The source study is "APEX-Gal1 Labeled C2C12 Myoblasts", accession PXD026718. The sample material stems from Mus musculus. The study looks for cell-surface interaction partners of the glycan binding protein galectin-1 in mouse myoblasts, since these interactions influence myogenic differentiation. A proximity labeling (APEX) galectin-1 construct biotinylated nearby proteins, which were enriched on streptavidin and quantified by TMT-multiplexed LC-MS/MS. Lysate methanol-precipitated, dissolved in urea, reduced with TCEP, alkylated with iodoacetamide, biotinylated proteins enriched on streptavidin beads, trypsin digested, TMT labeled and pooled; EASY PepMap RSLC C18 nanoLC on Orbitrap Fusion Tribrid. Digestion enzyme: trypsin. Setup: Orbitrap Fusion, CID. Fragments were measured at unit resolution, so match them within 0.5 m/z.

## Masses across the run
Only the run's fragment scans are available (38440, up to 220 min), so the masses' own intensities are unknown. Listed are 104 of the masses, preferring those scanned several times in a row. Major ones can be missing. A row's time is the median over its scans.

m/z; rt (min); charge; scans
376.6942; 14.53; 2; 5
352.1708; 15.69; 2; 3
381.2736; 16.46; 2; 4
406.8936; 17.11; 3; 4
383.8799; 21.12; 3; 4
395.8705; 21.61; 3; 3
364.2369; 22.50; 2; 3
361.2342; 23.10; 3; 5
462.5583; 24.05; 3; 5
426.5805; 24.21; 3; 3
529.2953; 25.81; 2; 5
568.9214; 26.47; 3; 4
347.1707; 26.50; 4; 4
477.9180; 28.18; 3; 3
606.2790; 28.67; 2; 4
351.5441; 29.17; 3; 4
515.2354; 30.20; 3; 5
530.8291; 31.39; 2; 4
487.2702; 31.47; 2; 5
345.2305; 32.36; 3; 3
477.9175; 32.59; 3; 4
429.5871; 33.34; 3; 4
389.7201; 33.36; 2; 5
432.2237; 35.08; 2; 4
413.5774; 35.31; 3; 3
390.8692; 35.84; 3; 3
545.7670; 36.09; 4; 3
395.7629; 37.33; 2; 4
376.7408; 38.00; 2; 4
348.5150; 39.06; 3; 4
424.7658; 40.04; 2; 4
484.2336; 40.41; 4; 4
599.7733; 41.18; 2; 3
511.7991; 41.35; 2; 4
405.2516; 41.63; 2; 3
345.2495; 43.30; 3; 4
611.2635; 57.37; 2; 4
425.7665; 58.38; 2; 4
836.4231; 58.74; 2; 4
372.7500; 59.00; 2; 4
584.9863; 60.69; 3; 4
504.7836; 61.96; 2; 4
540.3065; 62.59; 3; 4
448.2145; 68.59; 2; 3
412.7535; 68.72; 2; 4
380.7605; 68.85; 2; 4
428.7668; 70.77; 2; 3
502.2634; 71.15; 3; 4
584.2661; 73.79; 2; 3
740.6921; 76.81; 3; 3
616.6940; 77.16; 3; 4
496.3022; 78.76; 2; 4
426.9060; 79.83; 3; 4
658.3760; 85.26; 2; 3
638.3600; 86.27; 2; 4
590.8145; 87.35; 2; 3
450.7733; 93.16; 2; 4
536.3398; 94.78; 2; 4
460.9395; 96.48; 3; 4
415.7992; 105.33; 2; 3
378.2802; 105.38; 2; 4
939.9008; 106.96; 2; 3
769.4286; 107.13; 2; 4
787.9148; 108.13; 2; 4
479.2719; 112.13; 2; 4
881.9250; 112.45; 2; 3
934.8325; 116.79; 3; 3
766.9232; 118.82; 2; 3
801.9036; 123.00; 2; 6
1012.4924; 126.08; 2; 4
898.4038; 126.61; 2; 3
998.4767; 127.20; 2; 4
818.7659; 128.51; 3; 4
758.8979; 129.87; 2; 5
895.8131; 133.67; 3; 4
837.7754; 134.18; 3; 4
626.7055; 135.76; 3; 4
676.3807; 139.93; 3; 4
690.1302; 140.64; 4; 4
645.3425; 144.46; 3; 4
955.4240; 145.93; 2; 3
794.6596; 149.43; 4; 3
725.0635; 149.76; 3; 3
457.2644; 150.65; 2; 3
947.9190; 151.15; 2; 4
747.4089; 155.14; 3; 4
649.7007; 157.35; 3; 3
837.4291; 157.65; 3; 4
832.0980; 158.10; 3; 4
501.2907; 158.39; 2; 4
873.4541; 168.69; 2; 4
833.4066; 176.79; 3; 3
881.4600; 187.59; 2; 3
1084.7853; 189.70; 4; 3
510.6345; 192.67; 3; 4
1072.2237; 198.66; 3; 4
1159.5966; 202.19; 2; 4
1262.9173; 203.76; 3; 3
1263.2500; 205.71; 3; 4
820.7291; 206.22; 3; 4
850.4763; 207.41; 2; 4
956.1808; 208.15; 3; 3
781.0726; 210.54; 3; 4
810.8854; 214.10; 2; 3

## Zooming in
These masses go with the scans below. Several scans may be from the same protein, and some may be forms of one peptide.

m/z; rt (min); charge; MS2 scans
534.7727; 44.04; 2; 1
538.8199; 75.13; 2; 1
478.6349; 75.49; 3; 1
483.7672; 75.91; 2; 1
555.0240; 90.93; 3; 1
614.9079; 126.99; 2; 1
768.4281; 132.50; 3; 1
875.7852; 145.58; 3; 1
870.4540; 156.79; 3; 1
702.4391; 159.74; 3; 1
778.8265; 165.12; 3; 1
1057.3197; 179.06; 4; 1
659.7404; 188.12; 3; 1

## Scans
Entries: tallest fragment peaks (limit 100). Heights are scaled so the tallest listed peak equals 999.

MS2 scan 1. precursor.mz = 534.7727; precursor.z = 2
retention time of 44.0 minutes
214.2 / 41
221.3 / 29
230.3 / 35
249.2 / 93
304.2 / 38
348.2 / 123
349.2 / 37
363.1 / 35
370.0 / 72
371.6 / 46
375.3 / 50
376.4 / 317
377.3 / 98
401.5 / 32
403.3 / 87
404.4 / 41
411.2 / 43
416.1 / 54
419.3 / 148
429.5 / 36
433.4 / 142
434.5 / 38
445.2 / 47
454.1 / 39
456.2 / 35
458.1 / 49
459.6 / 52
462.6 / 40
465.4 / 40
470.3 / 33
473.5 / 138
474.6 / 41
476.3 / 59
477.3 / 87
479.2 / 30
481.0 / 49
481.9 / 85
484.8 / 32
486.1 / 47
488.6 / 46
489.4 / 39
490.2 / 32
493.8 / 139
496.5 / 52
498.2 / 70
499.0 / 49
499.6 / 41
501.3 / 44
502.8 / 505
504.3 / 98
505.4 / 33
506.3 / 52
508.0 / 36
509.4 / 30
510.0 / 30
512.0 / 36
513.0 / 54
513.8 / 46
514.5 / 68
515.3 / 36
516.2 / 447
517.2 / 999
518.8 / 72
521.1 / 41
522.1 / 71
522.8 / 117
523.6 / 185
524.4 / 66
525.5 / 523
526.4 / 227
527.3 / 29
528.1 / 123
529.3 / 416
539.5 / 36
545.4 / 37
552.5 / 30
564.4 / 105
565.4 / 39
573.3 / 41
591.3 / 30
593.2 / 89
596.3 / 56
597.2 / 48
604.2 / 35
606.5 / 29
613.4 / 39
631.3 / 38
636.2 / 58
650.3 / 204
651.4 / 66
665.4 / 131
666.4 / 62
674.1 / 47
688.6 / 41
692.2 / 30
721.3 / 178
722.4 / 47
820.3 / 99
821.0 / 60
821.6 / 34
Peptide call: TM(ox)VAGC(cam)GK(tmt), probability 0.99
From: CD151 antigen (Cd151, O35566)
Peaks accounted for: 249.2: b2; 348.2: b3; 376.4: y1; 377.3: y1 isotope; 419.3: b4; 433.4: y2; 434.5: y2 isotope; 476.3: b5; 525.5: precursor-H2O(2+); 593.2: y3; 650.3: y4; 651.4: y4 isotope; 665.4: a7; 721.3: y5; 722.4: y5 isotope; 820.3: y6

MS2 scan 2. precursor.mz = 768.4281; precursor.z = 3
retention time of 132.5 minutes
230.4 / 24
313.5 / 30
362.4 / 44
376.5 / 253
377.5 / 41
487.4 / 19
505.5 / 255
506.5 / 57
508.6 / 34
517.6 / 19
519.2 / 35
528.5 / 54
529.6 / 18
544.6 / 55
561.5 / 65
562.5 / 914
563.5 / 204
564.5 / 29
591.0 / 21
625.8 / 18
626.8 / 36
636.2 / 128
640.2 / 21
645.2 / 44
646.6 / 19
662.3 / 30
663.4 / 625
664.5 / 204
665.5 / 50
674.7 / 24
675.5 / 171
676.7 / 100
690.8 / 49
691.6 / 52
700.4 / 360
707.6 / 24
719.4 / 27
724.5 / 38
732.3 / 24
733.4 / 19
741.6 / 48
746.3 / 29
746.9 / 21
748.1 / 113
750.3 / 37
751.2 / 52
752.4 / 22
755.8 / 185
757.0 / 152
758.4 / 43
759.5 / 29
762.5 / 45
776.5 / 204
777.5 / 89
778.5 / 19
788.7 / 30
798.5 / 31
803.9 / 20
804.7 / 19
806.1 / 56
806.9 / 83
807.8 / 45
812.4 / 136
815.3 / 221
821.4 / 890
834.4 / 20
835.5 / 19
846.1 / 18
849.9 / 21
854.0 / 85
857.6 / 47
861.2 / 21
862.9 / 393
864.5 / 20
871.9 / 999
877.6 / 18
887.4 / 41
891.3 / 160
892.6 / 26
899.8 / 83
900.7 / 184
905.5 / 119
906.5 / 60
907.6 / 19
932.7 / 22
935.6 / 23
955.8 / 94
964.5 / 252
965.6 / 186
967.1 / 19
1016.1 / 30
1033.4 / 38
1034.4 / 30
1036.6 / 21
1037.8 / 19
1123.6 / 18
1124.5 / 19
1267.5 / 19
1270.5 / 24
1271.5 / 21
Peptide call: FGLK(tmt)PYTSFQELTGEK(tmt), probability 0.99
From: Prostaglandin G/H synthase 1 (Ptgs1, P22437)
Peaks accounted for: 376.5: y1; 377.5: y1 isotope; 505.5: y2; 506.5: y2 isotope; 562.5: y3 or b8(2+); 591.0: y8(2+); 636.2: b9(2+); 663.4: y4; 664.5: y4 isotope; 675.5: b4; 776.5: y5; 777.5: y5 isotope; 812.4: b12-H2O(2+) or b12-NH3(2+); 815.3: y12(2+); 821.4: b12(2+); 862.9: b13-H2O(2+) or b13-NH3(2+); 871.9: b13(2+); 891.3: b14-H2O(2+); 899.8: b14(2+); 905.5: y6; 906.5: y6 isotope; 935.6: b6; 955.8: b15-H2O(2+); 964.5: b15(2+); 1036.6: b7

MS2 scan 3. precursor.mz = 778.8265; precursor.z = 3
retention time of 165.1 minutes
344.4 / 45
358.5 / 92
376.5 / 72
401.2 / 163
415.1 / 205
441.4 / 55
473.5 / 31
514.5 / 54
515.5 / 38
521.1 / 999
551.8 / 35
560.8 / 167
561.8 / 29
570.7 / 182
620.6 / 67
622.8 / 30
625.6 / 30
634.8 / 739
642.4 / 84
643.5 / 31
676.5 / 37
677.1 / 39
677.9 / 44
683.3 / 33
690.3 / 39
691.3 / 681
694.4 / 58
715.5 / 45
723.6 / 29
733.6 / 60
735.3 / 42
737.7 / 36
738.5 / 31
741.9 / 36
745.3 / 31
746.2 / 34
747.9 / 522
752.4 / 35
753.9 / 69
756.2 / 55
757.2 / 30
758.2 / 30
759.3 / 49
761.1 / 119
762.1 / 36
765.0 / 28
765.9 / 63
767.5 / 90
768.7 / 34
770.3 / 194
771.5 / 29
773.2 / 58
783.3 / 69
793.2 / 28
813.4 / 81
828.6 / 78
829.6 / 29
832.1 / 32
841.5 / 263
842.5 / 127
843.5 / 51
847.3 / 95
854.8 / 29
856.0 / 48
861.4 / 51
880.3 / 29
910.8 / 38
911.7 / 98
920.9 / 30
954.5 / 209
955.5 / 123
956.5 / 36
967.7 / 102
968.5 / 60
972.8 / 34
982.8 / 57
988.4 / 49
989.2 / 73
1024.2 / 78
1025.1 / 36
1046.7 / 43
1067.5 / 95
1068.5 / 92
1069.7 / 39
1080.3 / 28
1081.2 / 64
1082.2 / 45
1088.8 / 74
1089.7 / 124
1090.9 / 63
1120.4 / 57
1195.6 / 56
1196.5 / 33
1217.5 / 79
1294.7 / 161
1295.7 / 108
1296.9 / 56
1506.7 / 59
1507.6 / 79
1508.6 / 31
Peptide call: (tmt)-K(tmt)QLPDVQLLAQQLLLR, probability 0.99
From: Prostaglandin G/H synthase 1 (Ptgs1, P22437)
Peaks accounted for: 358.5: b2(2+); 401.2: y3; 415.1: b3(2+); 521.1: b5(2+); 570.7: b6(2+); 634.8: b7(2+); 642.4: y5; 643.5: y5 isotope; 691.3: b8(2+); 715.5: b2; 747.9: b9(2+); 752.4: y6-H2O; 753.9: y13(2+); 770.3: y6; 771.5: y6 isotope; 841.5: y7; 842.5: y7 isotope; 847.3: b11(2+); 954.5: y8; 955.5: y8 isotope; 967.7: b13(2+); 1067.5: y9; 1195.6: y10; 1196.5: y10 isotope; 1294.7: y11; 1295.7: y11 isotope

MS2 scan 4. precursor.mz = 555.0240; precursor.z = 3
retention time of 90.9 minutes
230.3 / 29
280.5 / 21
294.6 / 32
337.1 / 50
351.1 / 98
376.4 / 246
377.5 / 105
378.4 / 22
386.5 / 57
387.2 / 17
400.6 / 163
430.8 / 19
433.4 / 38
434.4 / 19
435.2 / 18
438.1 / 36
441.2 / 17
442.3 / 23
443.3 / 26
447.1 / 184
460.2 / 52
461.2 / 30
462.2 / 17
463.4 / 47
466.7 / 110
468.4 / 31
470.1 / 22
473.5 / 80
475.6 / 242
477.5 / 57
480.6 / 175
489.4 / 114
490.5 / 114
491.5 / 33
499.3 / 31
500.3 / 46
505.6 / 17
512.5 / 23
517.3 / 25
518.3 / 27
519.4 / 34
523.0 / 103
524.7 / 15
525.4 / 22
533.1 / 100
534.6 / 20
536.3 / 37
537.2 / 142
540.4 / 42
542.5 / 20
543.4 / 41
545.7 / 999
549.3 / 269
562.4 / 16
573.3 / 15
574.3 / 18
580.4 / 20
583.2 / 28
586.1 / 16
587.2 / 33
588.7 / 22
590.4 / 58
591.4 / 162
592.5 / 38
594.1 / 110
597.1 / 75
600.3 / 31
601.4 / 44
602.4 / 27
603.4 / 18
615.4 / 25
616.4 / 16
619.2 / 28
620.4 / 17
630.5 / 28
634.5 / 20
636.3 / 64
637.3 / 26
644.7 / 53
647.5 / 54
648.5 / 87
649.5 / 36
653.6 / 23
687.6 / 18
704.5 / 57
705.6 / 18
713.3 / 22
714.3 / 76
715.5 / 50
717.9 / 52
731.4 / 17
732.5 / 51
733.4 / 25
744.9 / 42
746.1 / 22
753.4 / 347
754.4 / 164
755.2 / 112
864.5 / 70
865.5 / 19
Peptide call: (tmt)-K(tmt)LVC(cam)LNTK(tmt), probability 0.98
From: Prostaglandin G/H synthase 1 (Ptgs1, P22437)
Peaks accounted for: 351.1: b2(2+); 376.4: y1; 400.6: b3(2+); 477.5: y2; 480.6: b4(2+); 537.2: b5(2+); 549.3: precursor-H2O(3+); 591.4: y3; 592.5: y3 isotope; 594.1: b6(2+); 704.5: y4; 705.6: y4 isotope; 864.5: y5; 865.5: y5 isotope

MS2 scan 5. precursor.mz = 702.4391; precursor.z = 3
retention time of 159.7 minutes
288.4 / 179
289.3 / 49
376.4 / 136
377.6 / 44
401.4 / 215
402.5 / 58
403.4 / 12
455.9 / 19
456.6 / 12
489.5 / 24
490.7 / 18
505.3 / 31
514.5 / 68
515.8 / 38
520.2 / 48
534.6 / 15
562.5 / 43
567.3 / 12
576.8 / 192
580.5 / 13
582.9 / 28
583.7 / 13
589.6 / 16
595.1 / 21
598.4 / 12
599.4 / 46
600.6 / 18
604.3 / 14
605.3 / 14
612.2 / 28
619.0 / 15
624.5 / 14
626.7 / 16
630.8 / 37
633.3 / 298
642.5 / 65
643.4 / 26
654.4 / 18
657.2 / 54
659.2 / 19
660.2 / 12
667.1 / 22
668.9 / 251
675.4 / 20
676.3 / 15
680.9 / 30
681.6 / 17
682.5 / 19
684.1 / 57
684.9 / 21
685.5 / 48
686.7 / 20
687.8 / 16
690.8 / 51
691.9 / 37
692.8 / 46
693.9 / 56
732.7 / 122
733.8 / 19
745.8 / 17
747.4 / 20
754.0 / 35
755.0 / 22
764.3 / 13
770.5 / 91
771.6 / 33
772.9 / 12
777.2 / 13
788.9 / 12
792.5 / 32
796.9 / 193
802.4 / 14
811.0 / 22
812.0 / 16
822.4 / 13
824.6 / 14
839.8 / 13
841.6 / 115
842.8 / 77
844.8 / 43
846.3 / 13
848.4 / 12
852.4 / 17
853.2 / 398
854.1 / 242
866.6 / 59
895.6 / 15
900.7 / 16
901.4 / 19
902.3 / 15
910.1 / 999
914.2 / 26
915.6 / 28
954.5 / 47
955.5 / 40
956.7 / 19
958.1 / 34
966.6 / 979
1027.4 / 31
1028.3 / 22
Relative to scan 3, the neutral mass is about 229.16 Da lighter. Recurring here: that scan's y3, y5, y6, y7 and y13(2+). Shifted by that mass, divided by the ion's charge: scan 3's b8(2+) to 576.8, b9(2+) to 633.3, b11(2+) to 732.7, b13(2+) to 853.2.
Peptide call: K(tmt)QLPDVQLLAQQLLLR, probability 0.90
From: Prostaglandin G/H synthase 1 (Ptgs1, P22437)
Peaks accounted for: 288.4: y2; 401.4: y3; 402.5: y3 isotope; 514.5: y4; 576.8: b8(2+); 599.4: b3; 600.6: b3 isotope; 633.3: b9(2+); 642.5: y5; 643.4: y5 isotope; 668.9: b10(2+); 732.7: b11(2+); 754.0: y13(2+); 770.5: y6; 771.6: y6 isotope; 796.9: b12(2+); 841.6: y7; 853.2: b13(2+)

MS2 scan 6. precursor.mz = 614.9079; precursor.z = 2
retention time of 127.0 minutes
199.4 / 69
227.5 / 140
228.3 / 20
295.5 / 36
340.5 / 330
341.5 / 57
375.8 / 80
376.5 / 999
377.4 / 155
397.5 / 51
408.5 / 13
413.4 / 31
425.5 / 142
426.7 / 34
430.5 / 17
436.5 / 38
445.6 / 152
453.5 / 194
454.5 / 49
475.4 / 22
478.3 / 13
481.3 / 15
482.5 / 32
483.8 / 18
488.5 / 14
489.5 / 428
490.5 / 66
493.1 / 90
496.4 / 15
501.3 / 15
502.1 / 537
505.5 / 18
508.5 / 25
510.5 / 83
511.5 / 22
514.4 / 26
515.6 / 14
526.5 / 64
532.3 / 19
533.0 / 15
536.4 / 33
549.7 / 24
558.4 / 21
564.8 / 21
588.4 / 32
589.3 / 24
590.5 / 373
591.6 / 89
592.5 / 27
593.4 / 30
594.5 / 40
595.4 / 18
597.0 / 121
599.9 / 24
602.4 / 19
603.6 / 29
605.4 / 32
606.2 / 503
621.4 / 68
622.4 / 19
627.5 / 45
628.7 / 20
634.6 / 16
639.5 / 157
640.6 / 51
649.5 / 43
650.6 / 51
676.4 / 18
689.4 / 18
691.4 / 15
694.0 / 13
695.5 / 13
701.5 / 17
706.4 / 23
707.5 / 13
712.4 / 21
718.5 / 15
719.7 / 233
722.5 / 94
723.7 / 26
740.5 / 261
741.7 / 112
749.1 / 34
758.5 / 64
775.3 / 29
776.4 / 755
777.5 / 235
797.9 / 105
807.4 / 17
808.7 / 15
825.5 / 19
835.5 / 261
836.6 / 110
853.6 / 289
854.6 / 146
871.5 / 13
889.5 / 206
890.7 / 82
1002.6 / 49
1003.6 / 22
Peptide call: LILIGETIK(tmt), probability 0.99
From: Prostaglandin G/H synthase 1 (Ptgs1, P22437) (or a close relative)
Peaks accounted for: 227.5: b2; 340.5: b3; 376.5: y1; 377.4: y1 isotope; 445.6: y6(2+); 453.5: b4; 454.5: b4 isotope; 489.5: y2; 490.5: y2 isotope; 493.1: y7-H2O(2+); 502.1: y7(2+); 510.5: b5; 511.5: b5 isotope; 590.5: y3; 591.6: y3 isotope; 606.2: precursor-H2O(2+); 621.4: b6-H2O; 622.4: b6-H2O isotope; 639.5: b6; 640.6: b6 isotope; 719.7: y4; 722.5: b7-H2O; 723.7: b7-H2O isotope; 740.5: b7; 741.7: b7 isotope; 758.5: y5-H2O; 776.4: y5; 777.5: y5 isotope; 835.5: b8-H2O; 836.6: b8-H2O isotope; 853.6: b8; 854.6: b8 isotope; 889.5: y6; 890.7: y6 isotope; 1002.6: y7; 1003.6: y7 isotope

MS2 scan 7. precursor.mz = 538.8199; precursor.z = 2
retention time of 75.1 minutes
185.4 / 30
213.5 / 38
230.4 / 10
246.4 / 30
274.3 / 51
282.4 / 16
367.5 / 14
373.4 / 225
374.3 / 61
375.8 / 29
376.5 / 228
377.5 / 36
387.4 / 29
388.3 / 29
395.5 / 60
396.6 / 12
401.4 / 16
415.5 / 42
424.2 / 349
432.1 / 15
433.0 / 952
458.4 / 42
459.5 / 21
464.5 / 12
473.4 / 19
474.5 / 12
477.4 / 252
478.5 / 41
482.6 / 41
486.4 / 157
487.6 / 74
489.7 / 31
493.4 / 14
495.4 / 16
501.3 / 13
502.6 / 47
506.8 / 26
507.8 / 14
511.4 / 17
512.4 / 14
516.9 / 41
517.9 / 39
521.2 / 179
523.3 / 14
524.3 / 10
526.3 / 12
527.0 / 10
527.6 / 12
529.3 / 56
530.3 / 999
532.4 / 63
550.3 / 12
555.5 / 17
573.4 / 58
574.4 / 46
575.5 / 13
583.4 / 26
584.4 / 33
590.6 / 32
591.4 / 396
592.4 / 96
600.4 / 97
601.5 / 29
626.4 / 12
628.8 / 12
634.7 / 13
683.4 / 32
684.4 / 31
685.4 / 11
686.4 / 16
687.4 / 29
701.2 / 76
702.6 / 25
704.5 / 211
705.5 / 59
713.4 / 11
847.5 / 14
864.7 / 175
Compared with scan 4, this peptide measures about 586.42 Da lighter. Shared peaks include scan 4's y1, y2, y3, y4 and y5.
Peptide call: LVC(cam)LNTK(tmt), probability 0.99
From: Prostaglandin G/H synthase 1 (Ptgs1, P22437)
Peaks accounted for: 185.4: a2; 213.5: b2; 373.4: b3; 374.3: b3 isotope; 376.5: y1; 377.5: y1 isotope; 433.0: y5(2+); 477.4: y2; 478.5: y2 isotope; 486.4: b4; 530.3: precursor-H2O(2+); 573.4: y3-H2O; 583.4: b5-NH3; 591.4: y3; 592.4: y3 isotope; 600.4: b5; 601.5: b5 isotope; 683.4: b6-H2O; 704.5: y4; 705.5: y4 isotope; 864.7: y5

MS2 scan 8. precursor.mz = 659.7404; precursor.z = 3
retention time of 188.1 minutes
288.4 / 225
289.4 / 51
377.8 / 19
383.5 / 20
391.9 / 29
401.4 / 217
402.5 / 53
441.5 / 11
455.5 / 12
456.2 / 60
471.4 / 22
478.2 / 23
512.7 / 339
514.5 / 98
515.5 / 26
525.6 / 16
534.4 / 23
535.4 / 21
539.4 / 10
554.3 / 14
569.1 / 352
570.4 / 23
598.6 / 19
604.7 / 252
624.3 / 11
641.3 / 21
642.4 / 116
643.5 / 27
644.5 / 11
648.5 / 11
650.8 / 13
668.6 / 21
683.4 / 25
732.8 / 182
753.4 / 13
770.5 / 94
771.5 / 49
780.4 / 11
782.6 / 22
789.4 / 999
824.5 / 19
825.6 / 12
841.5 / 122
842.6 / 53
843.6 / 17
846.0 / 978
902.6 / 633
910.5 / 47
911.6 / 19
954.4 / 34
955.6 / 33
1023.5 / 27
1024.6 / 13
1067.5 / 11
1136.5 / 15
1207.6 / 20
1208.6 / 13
Against scan 5, this peptide measures about 128.10 Da lighter. Shared peaks include scan 5's y3, y4, y5, y6 and y7. Moved by the same mass, divided by the ion's charge: that scan's b3 to 471.4 (b2 here), b8(2+) to 512.7 (b7(2+) here), b9(2+) to 569.1 (b8(2+) here), b10(2+) to 604.7 (b9(2+) here), b11(2+) to 668.6 (b10(2+) here).
Peptide call: (tmt)-QLPDVQLLAQQLLLR, probability 0.99
From: Prostaglandin G/H synthase 1 (Ptgs1, P22437)
Peaks accounted for: 401.4: y3; 402.5: y3 isotope; 471.4: b2; 512.7: b7(2+); 514.5: y4; 515.5: y4 isotope; 534.4: y9(2+); 569.1: b8(2+); 604.7: b9(2+); 642.4: y5; 643.5: y5 isotope; 668.6: b10(2+); 683.4: b4; 732.8: b11(2+); 770.5: y6; 771.5: y6 isotope; 782.6: b5; 789.4: b12(2+); 841.5: y7; 842.6: y7 isotope; 846.0: b13(2+); 910.5: b6; 911.6: b6 isotope; 954.4: y8; 1023.5: b7; 1024.6: b7 isotope; 1207.6: b9; 1208.6: b9 isotope

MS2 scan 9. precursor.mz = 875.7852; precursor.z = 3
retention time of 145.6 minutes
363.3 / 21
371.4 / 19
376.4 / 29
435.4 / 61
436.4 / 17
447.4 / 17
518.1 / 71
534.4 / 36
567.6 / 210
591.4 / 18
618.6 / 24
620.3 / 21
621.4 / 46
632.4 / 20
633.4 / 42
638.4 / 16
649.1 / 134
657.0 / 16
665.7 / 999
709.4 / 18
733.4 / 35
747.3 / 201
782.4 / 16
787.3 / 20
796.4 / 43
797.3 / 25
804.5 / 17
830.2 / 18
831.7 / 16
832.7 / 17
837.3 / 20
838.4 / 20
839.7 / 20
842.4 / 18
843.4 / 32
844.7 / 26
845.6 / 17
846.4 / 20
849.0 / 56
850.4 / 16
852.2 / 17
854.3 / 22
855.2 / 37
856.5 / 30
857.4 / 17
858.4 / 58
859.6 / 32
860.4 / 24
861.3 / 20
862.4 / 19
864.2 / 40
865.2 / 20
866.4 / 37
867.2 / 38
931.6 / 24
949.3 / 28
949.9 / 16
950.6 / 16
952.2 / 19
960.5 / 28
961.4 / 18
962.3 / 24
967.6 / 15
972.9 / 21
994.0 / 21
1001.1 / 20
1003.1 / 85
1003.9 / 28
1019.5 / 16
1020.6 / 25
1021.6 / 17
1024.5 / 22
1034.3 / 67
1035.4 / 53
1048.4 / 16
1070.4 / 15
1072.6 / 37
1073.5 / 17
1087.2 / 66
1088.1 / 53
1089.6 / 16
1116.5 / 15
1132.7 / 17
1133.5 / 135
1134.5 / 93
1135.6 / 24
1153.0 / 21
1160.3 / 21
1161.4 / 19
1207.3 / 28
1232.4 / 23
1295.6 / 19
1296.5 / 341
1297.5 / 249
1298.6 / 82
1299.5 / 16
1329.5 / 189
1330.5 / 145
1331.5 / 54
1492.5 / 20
Peptide call: (tmt)-YQVLDGEVYPPSVEQASVLM(ox)R, probability 0.99
From: Prostaglandin G/H synthase 1 (Ptgs1, P22437)
Peaks accounted for: 620.3: b3; 621.4: y5; 649.1: b9(2+); 665.7: y12(2+); 733.4: b4; 747.3: y13(2+); 796.4: y14(2+); 949.3: y8; 1003.1: b16(2+); 1034.3: b7; 1035.4: b7 isotope; 1133.5: b8; 1134.5: b8 isotope; 1232.4: y11; 1296.5: b9; 1297.5: b9 isotope; 1329.5: y12; 1330.5: y12 isotope

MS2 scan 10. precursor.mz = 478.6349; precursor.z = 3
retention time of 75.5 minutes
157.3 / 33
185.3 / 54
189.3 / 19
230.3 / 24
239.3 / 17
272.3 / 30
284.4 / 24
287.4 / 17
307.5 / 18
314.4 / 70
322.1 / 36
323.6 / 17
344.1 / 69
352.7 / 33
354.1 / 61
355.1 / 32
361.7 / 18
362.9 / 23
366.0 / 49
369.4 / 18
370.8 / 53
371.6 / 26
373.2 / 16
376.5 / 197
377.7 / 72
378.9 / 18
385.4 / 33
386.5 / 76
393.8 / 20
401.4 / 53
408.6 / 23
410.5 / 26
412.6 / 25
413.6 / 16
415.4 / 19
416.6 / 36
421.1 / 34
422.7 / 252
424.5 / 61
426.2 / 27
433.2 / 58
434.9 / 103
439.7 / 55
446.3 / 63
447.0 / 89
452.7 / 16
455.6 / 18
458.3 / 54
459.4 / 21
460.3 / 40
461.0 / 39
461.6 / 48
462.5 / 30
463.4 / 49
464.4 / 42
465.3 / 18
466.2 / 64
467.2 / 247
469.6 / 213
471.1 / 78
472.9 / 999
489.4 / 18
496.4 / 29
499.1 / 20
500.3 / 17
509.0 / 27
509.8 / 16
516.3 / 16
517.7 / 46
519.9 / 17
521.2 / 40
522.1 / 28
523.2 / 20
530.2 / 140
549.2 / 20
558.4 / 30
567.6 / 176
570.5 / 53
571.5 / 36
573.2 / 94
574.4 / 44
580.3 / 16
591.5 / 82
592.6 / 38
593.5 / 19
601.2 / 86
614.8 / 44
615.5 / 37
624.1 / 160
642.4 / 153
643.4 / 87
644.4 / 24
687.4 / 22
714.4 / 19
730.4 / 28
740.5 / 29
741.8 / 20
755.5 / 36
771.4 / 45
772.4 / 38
Peptide call: K(tmt)LVC(cam)LNTK(tmt), probability 0.40; or (tmt)-KLVC(cam)LNTK(tmt), probability 0.10; or other, probability 0.50
Same sequence; the site is what is uncertain.
From: Prostaglandin G/H synthase 1 (Ptgs1, P22437), if the peptide is right
Peaks accounted for, taking the likeliest candidate: 376.5: y1; 377.7: y1 isotope; 422.7: b5(2+); 472.9: precursor-H2O(3+); 530.2: b7(2+) or y7-H2O(2+); 570.5: b3; 591.5: y3; 592.6: y3 isotope; 730.4: b4

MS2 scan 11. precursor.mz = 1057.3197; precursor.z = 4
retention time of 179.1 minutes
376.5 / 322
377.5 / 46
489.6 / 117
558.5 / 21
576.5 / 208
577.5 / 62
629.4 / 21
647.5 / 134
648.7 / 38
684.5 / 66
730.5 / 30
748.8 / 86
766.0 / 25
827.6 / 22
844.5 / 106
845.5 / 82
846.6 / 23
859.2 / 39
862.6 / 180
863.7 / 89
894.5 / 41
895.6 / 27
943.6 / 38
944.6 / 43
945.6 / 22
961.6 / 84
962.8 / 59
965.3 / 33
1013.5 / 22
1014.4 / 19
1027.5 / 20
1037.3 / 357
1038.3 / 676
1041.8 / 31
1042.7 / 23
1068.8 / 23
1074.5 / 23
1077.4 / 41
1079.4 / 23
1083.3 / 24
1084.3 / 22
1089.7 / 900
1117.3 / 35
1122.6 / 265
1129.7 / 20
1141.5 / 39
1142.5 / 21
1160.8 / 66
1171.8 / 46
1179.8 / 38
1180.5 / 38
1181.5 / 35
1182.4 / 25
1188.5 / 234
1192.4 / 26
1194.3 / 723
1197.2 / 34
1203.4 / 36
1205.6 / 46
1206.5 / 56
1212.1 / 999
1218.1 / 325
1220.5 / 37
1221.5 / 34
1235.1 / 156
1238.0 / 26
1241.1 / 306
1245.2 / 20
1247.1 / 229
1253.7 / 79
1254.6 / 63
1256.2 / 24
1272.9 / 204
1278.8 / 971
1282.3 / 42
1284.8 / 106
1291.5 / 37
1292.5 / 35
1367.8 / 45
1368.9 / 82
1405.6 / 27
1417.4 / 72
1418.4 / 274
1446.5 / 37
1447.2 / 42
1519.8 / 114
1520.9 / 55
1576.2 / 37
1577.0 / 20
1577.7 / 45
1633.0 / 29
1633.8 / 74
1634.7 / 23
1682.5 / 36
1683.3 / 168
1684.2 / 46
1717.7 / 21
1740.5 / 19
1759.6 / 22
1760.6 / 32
Peptide call: (tmt)-GLLGNPIC(cam)SPEYWK(tmt)PSTFGGDVGFNLVNTASLK(tmt), probability 0.99
From: Prostaglandin G/H synthase 1 (Ptgs1, P22437)
Peaks accounted for: 376.5: y1; 377.5: y1 isotope; 489.6: y2; 558.5: y3-H2O; 576.5: y3; 577.5: y3 isotope; 647.5: y4; 648.7: y4 isotope; 684.5: b5; 730.5: y5-H2O; 748.8: y5; 844.5: y6-H2O; 862.6: y6; 863.7: y6 isotope; 894.5: b7; 895.6: b7 isotope; 944.6: y7-NH3; 945.6: y7-NH3 isotope; 961.6: y7; 1129.7: b16(2+); 1188.5: y9; 1253.7: b18(2+); 1282.3: b19(2+); 1367.8: b11; 1446.5: b23(2+); 1519.8: b24(2+); 1683.3: b27(2+)

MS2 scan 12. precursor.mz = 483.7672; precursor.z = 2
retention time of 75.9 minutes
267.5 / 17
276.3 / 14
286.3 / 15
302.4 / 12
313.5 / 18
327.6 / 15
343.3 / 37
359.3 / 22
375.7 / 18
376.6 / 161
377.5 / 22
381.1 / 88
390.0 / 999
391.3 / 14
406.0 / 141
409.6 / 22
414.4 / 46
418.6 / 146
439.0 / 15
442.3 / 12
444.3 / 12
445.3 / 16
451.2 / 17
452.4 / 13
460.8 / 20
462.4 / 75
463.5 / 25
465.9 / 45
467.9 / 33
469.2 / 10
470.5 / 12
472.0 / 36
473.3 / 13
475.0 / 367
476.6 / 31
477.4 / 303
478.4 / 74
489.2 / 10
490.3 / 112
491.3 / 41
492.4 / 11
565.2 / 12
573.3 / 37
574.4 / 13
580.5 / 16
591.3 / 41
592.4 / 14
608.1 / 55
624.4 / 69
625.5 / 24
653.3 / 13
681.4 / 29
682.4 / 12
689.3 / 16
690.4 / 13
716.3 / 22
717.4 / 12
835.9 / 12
Peptide call: MGPGFTK(tmt), probability 0.99
From: Prostaglandin G/H synthase 1 (Ptgs1, P22437)
Peaks accounted for: 359.3: y1-NH3; 390.0: y5(2+); 418.6: y6(2+); 475.0: precursor-H2O(2+); 477.4: y2; 478.4: y2 isotope; 490.3: b5; 491.3: b5 isotope; 573.3: b6-H2O; 574.4: b6-H2O isotope; 591.3: b6; 592.4: b6 isotope; 624.4: y3; 625.5: y3 isotope; 681.4: y4; 682.4: y4 isotope

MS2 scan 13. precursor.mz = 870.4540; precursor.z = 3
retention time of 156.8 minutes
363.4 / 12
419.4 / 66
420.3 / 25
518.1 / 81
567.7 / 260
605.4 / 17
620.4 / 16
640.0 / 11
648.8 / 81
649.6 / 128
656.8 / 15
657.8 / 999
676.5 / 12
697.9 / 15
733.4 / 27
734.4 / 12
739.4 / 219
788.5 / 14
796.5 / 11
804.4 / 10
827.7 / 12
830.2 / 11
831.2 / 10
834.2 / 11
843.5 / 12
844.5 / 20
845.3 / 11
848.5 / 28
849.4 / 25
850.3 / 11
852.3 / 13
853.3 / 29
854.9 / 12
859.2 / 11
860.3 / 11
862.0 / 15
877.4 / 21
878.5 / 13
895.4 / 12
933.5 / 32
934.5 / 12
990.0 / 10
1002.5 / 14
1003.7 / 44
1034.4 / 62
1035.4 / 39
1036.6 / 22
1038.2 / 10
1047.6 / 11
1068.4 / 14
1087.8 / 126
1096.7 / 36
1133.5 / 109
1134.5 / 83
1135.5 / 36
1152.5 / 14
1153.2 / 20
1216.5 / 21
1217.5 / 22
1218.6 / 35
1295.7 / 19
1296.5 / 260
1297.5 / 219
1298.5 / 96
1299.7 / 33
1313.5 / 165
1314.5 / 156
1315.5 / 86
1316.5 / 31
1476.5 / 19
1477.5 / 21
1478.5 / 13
Relative to scan 9, this peptide measures about 15.99 Da lighter. Shared peaks include scan 9's b4, b7, b8 and b9. Shifted by that mass, divided by the ion's charge: that scan's y8 to 933.5, y11 to 1216.5, y12 to 1313.5, y12(2+) to 657.8.
Peptide call: (tmt)-YQVLDGEVYPPSVEQASVLMR, probability 0.99
From: Prostaglandin G/H synthase 1 (Ptgs1, P22437)
Peaks accounted for: 518.1: y4; 567.7: b8(2+); 657.8: y12(2+); 733.4: b4; 734.4: b4 isotope; 848.5: b5; 853.3: y15(2+); 877.4: a6; 933.5: y8; 934.5: y8 isotope; 1034.4: b7; 1035.4: b7 isotope; 1133.5: b8; 1134.5: b8 isotope; 1216.5: y11; 1296.5: b9; 1297.5: b9 isotope; 1313.5: y12; 1314.5: y12 isotope

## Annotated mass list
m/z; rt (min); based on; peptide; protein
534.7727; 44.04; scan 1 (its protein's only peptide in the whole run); TM(ox)VAGC(cam)GK(tmt); Cd151 (rests on one peptide)
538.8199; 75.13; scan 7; LVC(cam)LNTK(tmt); Ptgs1
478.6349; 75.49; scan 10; K(tmt)LVC(cam)LNTK(tmt) (only a guess); Ptgs1, if the peptide is right
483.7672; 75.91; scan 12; MGPGFTK(tmt); Ptgs1
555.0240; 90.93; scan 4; (tmt)-K(tmt)LVC(cam)LNTK(tmt); Ptgs1
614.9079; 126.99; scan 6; LILIGETIK(tmt); Ptgs1 (or a close relative)
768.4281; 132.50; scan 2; FGLK(tmt)PYTSFQELTGEK(tmt); Ptgs1
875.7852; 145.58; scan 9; (tmt)-YQVLDGEVYPPSVEQASVLM(ox)R; Ptgs1
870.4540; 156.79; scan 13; (tmt)-YQVLDGEVYPPSVEQASVLMR; Ptgs1
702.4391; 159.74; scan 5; K(tmt)QLPDVQLLAQQLLLR; Ptgs1
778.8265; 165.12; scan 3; (tmt)-K(tmt)QLPDVQLLAQQLLLR; Ptgs1
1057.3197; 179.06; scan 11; (tmt)-GLLGNPIC(cam)SPEYWK(tmt)PSTFGGDVGFNLVNTASLK(tmt); Ptgs1
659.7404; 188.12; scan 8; (tmt)-QLPDVQLLAQQLLLR; Ptgs1

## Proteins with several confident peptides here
- Scans 2, 3, 4, 5, 6, 7, 8, 9, 11, 12 and 13: 9 peptides of Prostaglandin G/H synthase 1 (Ptgs1, P22437). These scans cover residues 171-186, 218-224, 256-276, 336-344, 472-487 and 535-575 of its 602 residues. 1 of the peptides could also come from a close relative. Scan 10 may belong here too.